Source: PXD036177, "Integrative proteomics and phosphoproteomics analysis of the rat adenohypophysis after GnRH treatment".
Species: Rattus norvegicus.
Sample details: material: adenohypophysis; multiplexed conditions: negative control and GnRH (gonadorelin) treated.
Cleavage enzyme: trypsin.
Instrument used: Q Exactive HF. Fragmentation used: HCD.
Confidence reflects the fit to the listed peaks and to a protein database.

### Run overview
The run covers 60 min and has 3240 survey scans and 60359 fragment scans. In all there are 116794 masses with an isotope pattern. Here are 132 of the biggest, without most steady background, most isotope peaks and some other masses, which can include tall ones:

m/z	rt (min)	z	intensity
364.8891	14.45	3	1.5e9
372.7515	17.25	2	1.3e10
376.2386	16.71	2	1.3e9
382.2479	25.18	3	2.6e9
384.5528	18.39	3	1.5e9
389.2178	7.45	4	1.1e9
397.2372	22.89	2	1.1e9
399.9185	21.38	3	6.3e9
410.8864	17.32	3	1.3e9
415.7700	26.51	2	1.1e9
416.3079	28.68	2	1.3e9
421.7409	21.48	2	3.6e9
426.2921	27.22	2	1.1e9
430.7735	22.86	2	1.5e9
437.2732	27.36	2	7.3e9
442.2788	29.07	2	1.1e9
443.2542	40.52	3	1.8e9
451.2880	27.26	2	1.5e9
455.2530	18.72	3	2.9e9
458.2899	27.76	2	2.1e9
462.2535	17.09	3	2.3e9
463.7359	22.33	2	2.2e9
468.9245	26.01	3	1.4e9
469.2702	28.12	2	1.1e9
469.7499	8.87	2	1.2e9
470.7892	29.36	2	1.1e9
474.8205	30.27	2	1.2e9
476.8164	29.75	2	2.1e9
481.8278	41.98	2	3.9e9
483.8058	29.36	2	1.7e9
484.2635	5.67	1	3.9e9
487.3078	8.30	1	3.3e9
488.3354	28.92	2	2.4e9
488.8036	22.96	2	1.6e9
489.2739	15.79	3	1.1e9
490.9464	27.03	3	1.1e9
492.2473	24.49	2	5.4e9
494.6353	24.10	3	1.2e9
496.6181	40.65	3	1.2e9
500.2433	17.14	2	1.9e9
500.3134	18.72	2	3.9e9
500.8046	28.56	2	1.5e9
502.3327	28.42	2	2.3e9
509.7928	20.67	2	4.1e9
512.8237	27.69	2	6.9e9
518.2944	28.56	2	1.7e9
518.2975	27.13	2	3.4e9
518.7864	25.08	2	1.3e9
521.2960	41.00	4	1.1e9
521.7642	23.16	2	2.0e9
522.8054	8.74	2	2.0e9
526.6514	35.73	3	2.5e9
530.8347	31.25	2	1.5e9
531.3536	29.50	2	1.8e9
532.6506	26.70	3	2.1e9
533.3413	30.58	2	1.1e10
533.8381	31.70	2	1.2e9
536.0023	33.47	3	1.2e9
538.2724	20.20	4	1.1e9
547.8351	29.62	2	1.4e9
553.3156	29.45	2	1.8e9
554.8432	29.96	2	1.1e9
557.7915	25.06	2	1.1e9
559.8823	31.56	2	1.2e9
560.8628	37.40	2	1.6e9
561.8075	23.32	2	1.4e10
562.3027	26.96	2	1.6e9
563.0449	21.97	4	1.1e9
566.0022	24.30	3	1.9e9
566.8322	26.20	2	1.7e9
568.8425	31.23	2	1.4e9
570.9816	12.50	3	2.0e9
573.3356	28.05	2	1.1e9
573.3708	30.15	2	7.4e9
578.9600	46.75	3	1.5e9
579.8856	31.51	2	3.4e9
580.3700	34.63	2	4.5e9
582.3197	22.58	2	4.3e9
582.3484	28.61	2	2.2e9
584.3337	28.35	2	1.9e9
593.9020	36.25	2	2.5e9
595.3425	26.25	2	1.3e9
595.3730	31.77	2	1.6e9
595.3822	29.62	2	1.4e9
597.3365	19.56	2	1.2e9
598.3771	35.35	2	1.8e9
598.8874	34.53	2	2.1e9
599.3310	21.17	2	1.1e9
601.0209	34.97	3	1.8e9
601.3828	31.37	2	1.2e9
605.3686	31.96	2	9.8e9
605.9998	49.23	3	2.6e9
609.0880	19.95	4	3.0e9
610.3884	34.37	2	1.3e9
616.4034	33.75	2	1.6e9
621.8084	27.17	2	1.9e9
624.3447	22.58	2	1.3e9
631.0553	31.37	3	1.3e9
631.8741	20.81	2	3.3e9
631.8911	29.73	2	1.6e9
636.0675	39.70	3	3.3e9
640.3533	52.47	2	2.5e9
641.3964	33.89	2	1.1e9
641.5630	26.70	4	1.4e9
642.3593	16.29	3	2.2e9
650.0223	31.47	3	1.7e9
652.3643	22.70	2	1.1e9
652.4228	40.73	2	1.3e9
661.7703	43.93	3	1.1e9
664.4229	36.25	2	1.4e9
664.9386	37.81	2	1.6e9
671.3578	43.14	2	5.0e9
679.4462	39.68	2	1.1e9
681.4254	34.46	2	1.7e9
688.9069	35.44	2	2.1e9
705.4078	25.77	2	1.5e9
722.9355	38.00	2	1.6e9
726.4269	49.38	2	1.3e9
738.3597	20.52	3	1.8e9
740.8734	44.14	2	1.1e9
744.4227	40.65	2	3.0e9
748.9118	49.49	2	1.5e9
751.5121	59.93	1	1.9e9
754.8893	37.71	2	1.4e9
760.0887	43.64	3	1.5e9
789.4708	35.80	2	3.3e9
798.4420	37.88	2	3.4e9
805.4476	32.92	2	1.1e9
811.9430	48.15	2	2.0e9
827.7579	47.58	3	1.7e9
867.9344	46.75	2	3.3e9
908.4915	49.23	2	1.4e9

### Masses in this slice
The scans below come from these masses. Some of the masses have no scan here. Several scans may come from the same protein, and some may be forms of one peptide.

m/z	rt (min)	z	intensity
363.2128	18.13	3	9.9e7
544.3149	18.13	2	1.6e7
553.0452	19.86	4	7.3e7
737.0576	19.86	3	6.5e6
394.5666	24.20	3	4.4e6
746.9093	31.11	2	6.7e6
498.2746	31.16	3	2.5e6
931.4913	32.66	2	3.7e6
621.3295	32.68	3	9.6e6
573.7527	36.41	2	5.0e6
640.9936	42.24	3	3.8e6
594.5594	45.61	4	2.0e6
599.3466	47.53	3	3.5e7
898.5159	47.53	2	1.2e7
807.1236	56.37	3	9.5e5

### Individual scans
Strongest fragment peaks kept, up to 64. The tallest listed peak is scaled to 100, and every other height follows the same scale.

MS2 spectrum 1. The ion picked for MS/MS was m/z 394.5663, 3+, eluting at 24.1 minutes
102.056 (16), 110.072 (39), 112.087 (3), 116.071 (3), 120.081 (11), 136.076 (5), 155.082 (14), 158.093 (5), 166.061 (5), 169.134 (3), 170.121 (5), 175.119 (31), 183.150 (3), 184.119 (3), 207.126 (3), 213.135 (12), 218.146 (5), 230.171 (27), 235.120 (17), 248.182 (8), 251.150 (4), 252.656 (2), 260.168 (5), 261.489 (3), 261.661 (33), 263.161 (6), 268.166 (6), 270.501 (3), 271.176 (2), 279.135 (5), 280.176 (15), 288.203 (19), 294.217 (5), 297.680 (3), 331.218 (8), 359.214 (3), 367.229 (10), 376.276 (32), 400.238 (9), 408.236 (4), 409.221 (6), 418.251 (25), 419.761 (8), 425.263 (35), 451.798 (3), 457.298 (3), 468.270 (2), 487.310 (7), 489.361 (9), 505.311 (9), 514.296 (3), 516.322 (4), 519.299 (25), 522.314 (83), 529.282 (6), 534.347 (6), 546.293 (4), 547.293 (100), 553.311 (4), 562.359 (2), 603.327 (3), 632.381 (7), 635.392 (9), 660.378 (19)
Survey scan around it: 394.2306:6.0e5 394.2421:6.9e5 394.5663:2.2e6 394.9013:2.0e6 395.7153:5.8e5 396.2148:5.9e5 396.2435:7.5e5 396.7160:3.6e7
Best hit: [TMT6plex]-TSELPHLR
Match confidence: 0.99
Ion assignments: 102.056: immonium E, 110.072: immonium H, 112.087: immonium R-NH3, 158.093: y1-NH3, 175.119: y1, 207.126: internal-PH-CO, 213.135: y3(2+), 230.171: cleaved tag, 235.120: internal-PH, 251.150: internal-HL, 261.661: y4(2+), 271.176: y2-NH3, 288.203: y2, 331.218: b1, 400.238: b2-H2O, 408.236: y3-NH3, 418.251: b2, 425.263: y3, 519.299: a3, 522.314: y4, 529.282: b3-H2O, 547.293: b3, 632.381: a4, 660.378: b4

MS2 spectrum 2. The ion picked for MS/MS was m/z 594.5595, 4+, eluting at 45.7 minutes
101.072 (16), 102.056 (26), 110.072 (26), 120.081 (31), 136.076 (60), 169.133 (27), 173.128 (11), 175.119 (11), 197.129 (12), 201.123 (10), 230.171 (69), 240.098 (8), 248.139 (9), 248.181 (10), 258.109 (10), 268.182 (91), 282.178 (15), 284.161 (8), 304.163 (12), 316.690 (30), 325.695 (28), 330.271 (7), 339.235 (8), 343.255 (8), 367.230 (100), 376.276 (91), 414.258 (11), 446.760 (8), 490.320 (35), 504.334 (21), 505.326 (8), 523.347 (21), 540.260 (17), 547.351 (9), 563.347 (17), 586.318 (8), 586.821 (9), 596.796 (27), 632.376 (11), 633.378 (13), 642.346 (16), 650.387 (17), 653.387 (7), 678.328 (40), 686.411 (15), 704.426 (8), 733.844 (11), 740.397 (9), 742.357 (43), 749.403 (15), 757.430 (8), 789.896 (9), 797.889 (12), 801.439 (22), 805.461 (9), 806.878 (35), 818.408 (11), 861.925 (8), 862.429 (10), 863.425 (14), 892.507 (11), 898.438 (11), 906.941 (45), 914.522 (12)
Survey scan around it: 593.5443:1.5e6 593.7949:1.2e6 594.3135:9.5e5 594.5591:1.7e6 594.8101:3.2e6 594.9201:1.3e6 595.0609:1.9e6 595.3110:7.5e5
Best hit: [TMT6plex]-HPVSLEQYLMEGSYNK[TMT6plex] with a sodium ion in place of a proton (+21.982 Da) (unlocalised)
Match confidence: 0.90
Ion assignments: 101.072: immonium Q, 102.056: immonium E, 110.072: immonium H, 136.076: immonium Y, 169.133: internal-PV-CO, 173.128: internal-SL-CO, 197.129: internal-PV, 201.123: internal-SL, 230.171: cleaved tag, 240.098: internal-EQ-H2O, 258.109: internal-EQ, 282.178: b3(2+), 284.161: internal-PVS, 316.690: b4-H2O(2+), 325.695: b4(2+), 339.235: a1, 367.230: b1, 376.276: y1, 446.760: b6(2+), 490.320: y2, 540.260: y7(2+), 563.347: b3, 596.796: y8(2+), 632.376: b4-H2O, 650.387: b4, 653.387: y3, 678.328: y9(2+), 733.844: y10-NH3(2+), 742.357: y10(2+), 789.896: b11(2+), 806.878: y11(2+), 818.408: b12(2+), 861.925: b13(2+), 862.429: b13(2+) 13C, 863.425: y12(2+), 892.507: b6, 898.438: y13-NH3(2+), 906.941: y13(2+)

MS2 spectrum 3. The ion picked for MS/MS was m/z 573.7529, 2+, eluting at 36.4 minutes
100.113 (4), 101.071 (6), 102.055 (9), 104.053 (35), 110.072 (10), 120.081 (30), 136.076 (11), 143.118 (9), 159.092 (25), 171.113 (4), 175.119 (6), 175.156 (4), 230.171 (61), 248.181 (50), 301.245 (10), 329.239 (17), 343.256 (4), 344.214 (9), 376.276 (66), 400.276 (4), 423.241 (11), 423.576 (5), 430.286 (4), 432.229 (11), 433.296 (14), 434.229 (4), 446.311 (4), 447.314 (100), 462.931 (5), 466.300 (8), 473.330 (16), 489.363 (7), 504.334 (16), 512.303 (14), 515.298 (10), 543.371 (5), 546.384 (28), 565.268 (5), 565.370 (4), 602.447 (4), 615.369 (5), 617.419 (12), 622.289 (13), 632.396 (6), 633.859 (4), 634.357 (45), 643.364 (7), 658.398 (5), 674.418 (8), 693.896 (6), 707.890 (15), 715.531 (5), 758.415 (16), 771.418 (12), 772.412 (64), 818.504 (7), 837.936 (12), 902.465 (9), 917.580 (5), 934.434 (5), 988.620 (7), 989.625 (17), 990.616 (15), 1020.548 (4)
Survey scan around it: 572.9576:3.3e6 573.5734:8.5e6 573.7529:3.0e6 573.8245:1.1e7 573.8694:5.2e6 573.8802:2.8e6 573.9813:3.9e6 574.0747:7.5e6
Best hit: [TMT6plex]-GM[Oxidation]MGFNNM
Match confidence: 0.70
Runners-up: [TMT6plex]-GMM[Oxidation]GFNNM, probability 0.15
The fragments leave the site open.
Ion assignments (top candidate): 104.053: immonium M, 120.081: immonium F, 230.171: cleaved tag, 434.229: b2, 565.268: b3, 622.289: b4

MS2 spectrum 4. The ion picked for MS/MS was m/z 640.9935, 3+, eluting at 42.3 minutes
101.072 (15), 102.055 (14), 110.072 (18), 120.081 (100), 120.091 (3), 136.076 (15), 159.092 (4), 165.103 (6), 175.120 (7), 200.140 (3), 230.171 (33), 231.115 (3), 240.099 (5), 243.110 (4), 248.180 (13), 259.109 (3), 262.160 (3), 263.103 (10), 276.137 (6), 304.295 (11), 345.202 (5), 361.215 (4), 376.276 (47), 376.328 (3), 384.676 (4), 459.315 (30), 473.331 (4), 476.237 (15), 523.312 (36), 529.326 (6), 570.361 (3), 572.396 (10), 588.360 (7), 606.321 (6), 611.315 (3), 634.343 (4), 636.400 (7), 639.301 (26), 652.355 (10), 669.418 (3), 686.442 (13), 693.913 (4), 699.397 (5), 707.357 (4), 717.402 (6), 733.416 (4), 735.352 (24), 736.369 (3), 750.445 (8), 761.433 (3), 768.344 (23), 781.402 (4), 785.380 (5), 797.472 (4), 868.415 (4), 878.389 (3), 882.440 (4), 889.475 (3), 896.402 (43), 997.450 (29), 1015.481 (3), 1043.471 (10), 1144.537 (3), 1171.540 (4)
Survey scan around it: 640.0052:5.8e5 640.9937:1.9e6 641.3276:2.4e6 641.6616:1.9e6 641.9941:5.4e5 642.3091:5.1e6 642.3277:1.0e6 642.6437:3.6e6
Best hit: [TMT6plex]-DMYEQFQNIM[Oxidation]K[TMT6plex]
Match confidence: 0.99
Ion assignments: 101.072: immonium Q, 102.055: immonium E, 120.081: immonium F, 136.076: immonium Y, 230.171: cleaved tag, 243.110: internal-QN, 262.160: y2(2+), 276.137: internal-QF, 376.276: y1, 459.315: y2-CH4SO, 476.237: b2, 523.312: y2, 572.396: y3-CH4SO, 636.400: y3, 639.301: b3, 686.442: y4-CH4SO, 733.416: y4-NH3, 750.445: y4, 768.344: b4, 878.389: b5-H2O, 896.402: b5, 1015.481: a6, 1043.471: b6, 1171.540: b7

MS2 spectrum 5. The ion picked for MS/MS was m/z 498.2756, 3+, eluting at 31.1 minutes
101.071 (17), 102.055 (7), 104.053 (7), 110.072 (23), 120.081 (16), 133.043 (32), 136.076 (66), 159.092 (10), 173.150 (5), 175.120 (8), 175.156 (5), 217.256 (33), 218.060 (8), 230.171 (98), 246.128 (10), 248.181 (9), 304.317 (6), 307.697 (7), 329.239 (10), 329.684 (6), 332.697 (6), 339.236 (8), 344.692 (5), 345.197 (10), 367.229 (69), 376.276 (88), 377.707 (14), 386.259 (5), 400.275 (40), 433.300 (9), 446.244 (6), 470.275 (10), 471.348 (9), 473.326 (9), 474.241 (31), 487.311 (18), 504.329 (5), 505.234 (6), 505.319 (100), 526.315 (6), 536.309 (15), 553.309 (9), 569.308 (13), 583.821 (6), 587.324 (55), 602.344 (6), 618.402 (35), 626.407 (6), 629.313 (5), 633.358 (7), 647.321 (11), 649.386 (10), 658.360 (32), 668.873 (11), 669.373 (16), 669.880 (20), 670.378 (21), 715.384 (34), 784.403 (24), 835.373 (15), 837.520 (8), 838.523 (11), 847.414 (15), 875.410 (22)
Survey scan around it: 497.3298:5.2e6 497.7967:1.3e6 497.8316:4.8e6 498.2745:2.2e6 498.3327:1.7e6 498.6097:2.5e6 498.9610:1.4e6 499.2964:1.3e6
Best hit: [TMT6plex]-DEIAGC[Carbamidomethyl]IEK[TMT6plex]
Match confidence: 0.99
Ion assignments: 102.055: immonium E, 133.043: immonium C(cam), 230.171: cleaved tag, 345.197: b1, 376.276: y1, 446.244: a2, 474.241: b2, 487.311: y2-H2O, 505.319: y2, 569.308: b3-H2O, 587.324: b3, 618.402: y3, 658.360: b4, 715.384: b5, 847.414: a6, 875.410: b6

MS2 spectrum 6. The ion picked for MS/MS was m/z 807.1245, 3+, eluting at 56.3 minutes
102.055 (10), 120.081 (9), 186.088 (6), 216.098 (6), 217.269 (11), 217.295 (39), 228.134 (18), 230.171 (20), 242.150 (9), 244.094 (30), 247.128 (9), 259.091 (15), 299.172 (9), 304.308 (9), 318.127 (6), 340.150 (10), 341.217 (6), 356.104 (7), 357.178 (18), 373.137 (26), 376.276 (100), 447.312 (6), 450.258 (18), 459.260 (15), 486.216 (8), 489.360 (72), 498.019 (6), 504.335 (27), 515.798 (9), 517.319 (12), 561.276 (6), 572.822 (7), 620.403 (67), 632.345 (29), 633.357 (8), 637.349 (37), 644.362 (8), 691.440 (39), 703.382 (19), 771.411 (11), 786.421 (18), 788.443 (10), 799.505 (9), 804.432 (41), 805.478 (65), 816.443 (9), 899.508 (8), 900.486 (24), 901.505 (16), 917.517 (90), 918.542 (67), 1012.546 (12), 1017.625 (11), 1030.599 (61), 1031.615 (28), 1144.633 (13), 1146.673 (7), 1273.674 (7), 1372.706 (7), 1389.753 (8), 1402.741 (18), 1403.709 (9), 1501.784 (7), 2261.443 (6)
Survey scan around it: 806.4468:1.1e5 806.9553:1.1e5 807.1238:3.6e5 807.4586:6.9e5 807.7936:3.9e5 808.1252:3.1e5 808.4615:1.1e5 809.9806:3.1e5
Best hit: [TMT6plex]-SLSN[Deamidated]ATIINEEVLNAMLK[TMT6plex]
Match confidence: 0.99
Ion assignments: 102.055: immonium E, 186.088: internal-NA, 216.098: internal-NE-CO, 228.134: internal-IN, 230.171: cleaved tag, 244.094: internal-NE, 259.091: internal-EE, 299.172: internal-LNA, 341.217: internal-IIN, 357.178: internal-INE, 373.137: internal-NEE, 376.276: y1, 486.216: internal-INEE, 489.360: y2, 517.319: b3, 620.403: y3, 632.345: b4, 691.440: y4, 703.382: b5, 786.421: b6-H2O, 788.443: y5-NH3, 804.432: b6, 805.478: y5, 899.508: b7-H2O, 900.486: b7-NH3, 917.517: b7, 1017.625: y7, 1030.599: b8, 1144.633: b9, 1146.673: y8, 1273.674: b10, 1389.753: y10, 1402.741: b11, 1501.784: b12

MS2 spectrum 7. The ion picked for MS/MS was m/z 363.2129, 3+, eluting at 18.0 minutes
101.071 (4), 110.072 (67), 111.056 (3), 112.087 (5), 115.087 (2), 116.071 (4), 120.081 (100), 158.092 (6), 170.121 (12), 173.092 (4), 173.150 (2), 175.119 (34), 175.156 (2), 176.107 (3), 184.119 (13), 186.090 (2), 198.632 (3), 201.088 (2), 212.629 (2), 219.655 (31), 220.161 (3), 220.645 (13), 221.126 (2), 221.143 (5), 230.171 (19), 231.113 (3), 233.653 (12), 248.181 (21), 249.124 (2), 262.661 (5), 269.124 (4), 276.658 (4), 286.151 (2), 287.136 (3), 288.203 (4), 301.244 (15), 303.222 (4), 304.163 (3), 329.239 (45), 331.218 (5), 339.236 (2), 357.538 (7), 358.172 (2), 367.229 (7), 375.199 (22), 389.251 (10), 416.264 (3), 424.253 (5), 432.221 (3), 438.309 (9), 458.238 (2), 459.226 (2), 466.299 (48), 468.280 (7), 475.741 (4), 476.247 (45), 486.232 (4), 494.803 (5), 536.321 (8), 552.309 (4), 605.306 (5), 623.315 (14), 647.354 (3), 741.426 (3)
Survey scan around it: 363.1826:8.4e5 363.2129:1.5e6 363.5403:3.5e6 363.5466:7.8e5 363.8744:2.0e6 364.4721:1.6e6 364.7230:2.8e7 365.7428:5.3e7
Best hit: [TMT6plex]-HGQFTLR
Match confidence: 0.99
Ion assignments: 101.071: immonium Q, 110.072: immonium H, 112.087: immonium R-NH3, 120.081: immonium F, 158.092: y1-NH3, 175.119: y1, 184.119: b1(2+), 212.629: b2(2+), 230.171: cleaved tag, 276.658: b3(2+), 288.203: y2, 339.236: a1, 357.538: parent-NH3(3+), 367.229: b1, 389.251: y3, 424.253: b2, 536.321: y4, 552.309: b3, 647.354: y5-NH3

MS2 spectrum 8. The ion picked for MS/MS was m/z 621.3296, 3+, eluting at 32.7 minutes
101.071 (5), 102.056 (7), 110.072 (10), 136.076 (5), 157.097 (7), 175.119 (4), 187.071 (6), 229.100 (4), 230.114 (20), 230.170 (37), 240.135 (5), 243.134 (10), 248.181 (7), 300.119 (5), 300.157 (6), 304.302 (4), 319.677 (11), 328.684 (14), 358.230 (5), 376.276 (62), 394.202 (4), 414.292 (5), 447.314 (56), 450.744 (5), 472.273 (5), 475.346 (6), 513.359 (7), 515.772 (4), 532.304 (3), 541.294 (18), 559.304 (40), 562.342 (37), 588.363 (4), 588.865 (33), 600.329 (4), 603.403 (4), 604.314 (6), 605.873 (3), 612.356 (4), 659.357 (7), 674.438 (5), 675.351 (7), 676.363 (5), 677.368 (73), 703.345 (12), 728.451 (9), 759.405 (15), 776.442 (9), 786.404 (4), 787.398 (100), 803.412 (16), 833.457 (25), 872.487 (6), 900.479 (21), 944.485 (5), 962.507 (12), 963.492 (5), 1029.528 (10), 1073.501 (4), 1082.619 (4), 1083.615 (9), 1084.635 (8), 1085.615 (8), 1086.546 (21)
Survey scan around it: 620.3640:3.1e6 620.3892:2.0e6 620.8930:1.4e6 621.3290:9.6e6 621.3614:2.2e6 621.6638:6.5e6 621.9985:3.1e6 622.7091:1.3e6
Best hit: [TMT6plex]-QGGSPMIEGVDDAK[TMT6plex]
Match confidence: 0.99
Ion assignments: 101.071: immonium Q, 102.056: immonium E, 157.097: internal-GV, 187.071: internal-EG, 229.100: internal-PM, 230.170: cleaved tag, 243.134: internal-IE, 300.157: internal-IEG, 358.230: b1, 376.276: y1, 447.314: y2, 472.273: b3, 541.294: b4-H2O, 559.304: b4, 562.342: y3, 659.357: y4-H2O, 677.368: y4, 759.405: y5-NH3, 776.442: y5, 787.398: b6, 833.457: y6, 872.487: a7, 900.479: b7, 944.485: y7-H2O, 962.507: y7, 1029.528: b8, 1086.546: b9
Likely also present: [TMT6plex]-ESQEPSDALAQVK[TMT6plex] (3+, m/z 620.68): 475.346: y2, 603.403: y3, 674.438: y4, 703.345: b4, 1073.501: b8

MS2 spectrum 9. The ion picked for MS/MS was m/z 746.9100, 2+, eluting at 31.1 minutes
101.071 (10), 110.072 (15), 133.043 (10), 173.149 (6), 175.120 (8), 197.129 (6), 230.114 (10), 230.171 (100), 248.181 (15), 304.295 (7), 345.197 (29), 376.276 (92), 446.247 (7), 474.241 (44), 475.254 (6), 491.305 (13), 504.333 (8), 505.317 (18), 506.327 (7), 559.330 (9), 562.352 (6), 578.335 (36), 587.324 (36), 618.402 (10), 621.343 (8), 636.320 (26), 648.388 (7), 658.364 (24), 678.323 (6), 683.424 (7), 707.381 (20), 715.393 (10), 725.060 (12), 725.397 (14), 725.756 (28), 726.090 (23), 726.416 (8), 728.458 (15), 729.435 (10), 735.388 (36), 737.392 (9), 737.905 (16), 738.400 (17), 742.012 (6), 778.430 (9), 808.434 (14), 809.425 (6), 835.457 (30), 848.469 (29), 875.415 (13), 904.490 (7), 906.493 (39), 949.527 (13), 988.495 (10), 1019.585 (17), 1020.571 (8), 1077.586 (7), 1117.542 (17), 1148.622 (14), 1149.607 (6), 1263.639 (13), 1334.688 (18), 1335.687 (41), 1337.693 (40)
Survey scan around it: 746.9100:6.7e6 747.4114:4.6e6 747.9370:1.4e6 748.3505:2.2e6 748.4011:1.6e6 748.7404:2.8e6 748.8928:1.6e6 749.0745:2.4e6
The same neutral mass as scan 5, in a different charge state and at about the same time. Shared peaks include that scan's b1, b2, b3, b4, b6, y1, y2 and y3.
Best hit: [TMT6plex]-DEIAGC[Carbamidomethyl]IEK[TMT6plex]
Match confidence: 0.99
Ion assignments: 133.043: immonium C(cam), 230.171: cleaved tag, 345.197: b1, 376.276: y1, 446.247: a2, 474.241: b2, 505.317: y2, 559.330: a3, 587.324: b3, 618.402: y3, 658.364: b4, 737.905: parent-H2O(2+), 738.400: parent-NH3(2+), 778.430: y4, 835.457: y5, 875.415: b6, 906.493: y6, 988.495: b7, 1019.585: y7, 1117.542: b8, 1148.622: y8

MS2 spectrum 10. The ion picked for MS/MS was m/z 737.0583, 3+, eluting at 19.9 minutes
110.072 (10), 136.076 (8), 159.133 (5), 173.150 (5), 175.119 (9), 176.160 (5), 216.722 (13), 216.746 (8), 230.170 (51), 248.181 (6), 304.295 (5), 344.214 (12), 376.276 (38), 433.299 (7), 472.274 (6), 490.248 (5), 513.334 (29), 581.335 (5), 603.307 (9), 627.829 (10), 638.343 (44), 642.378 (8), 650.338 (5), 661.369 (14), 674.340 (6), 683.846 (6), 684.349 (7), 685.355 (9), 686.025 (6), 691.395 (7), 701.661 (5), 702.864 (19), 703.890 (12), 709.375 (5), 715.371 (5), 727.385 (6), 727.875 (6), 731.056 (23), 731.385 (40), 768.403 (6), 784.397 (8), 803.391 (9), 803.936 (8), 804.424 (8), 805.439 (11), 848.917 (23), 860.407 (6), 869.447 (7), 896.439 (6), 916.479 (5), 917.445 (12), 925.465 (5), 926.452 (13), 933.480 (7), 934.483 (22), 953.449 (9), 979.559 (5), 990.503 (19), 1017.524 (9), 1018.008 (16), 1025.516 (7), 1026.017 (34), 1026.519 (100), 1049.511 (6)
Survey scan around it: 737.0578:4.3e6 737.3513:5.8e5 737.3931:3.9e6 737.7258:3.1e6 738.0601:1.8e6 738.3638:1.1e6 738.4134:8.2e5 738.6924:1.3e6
Best hit: [TMT6plex]-NQMAEK[TMT6plex]DEYEHK[TMT6plex]
Match confidence: 0.99
Ion assignments: 110.072: immonium H, 136.076: immonium Y, 230.170: cleaved tag, 344.214: b1, 376.276: y1, 472.274: b2, 513.334: y2, 603.307: b3, 638.343: b7(2+), 642.378: y3, 702.864: b8(2+), 703.890: y7(2+), 731.056: parent-H2O(3+), 731.385: parent-NH3(3+), 768.403: y8(2+), 784.397: b9(2+), 803.391: b5, 805.439: y4, 848.917: b10(2+), 869.447: y10(2+), 916.479: y5-H2O, 917.445: b11(2+), 933.480: y11(2+), 934.483: y5, 1049.511: y6

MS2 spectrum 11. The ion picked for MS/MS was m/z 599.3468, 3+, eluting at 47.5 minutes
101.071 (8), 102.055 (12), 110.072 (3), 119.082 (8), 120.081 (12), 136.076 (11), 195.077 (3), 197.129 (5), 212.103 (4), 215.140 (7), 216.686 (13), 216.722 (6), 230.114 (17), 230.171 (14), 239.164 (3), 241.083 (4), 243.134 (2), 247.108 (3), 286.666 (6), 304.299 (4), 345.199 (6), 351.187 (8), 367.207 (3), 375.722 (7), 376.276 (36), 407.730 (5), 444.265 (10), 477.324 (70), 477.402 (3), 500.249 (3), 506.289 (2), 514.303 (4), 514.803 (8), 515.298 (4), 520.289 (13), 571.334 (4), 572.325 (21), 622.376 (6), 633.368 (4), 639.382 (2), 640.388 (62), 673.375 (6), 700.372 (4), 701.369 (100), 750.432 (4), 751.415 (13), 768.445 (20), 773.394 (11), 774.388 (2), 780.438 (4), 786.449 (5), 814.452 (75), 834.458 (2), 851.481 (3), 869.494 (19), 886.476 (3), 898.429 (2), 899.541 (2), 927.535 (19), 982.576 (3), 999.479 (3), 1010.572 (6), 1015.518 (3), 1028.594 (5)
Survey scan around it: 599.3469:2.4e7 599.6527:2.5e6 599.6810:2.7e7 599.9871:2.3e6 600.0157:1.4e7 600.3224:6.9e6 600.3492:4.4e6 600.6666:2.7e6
Best hit: [TMT6plex]-DVQELLTQYTK[TMT6plex]
Match confidence: 0.99
Ion assignments: 101.071: immonium Q, 102.055: immonium E, 136.076: immonium Y, 197.129: internal-LT-H2O, 212.103: internal-TQ-H2O, 215.140: internal-LT, 230.114: internal-TQ, 230.171: cleaved tag, 239.164: y2(2+), 243.134: internal-EL, 345.199: b1, 375.722: y4-H2O(2+), 376.276: y1, 444.265: b2, 477.324: y2, 572.325: b3, 622.376: y3-H2O, 640.388: y3, 673.375: a4, 701.369: b4, 750.432: y4-H2O, 751.415: y4-NH3, 768.445: y4, 814.452: b5, 851.481: y5-H2O, 869.494: y5, 899.541: a6, 927.535: b6, 982.576: y6, 1010.572: b7-H2O, 1028.594: b7

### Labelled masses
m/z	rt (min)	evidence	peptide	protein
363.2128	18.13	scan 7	[TMT6plex]-HGQFTLR	Srp54
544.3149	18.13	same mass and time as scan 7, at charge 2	[TMT6plex]-HGQFTLR	Srp54
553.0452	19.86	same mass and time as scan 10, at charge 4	[TMT6plex]-NQMAEK[TMT6plex]DEYEHK[TMT6plex]	Hspa2
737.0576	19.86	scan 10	[TMT6plex]-NQMAEK[TMT6plex]DEYEHK[TMT6plex]	Hspa2
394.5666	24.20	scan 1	[TMT6plex]-TSELPHLR	Myo5a
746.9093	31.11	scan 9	[TMT6plex]-DEIAGC[Carbamidomethyl]IEK[TMT6plex]	Psmd8
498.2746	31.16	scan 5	[TMT6plex]-DEIAGC[Carbamidomethyl]IEK[TMT6plex]	Psmd8
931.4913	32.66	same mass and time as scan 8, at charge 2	[TMT6plex]-QGGSPMIEGVDDAK[TMT6plex]	Myo5a
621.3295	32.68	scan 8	[TMT6plex]-QGGSPMIEGVDDAK[TMT6plex]	Myo5a
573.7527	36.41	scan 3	[TMT6plex]-GM[Oxidation]MGFNNM (site uncertain)	Srp54
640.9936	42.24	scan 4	[TMT6plex]-DMYEQFQNIM[Oxidation]K[TMT6plex]	Srp54
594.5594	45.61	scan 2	[TMT6plex]-HPVSLEQYLMEGSYNK[TMT6plex] and a sodium ion in place of a proton (+21.982 Da), position not fixed by the fragments	Psmd8
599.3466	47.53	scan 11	[TMT6plex]-DVQELLTQYTK[TMT6plex]	Srp54
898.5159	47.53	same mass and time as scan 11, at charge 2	[TMT6plex]-DVQELLTQYTK[TMT6plex]	Srp54
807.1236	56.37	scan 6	[TMT6plex]-SLSN[Deamidated]ATIINEEVLNAMLK[TMT6plex]	Srp54

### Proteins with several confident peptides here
- Scans 1 and 8: 2 peptides of Unconventional myosin-Va (Myo5a, Q9QYF3). These scans cover residues 56-63 and 290-303 of its 1828 residues.
- Scans 2, 5 and 9: 2 peptides of 26S proteasome non-ATPase regulatory subunit 8 (Psmd8, F1LMQ3). These scans cover residues 231-246 and 272-280 of its 353 residues.
- Scans 3, 4, 6, 7 and 11: 5 peptides of Signal recognition particle subunit SRP54 (Srp54, Q6AYB5). These scans cover residues 16-33, 324-341, 416-426 and 497-504 of its 504 residues.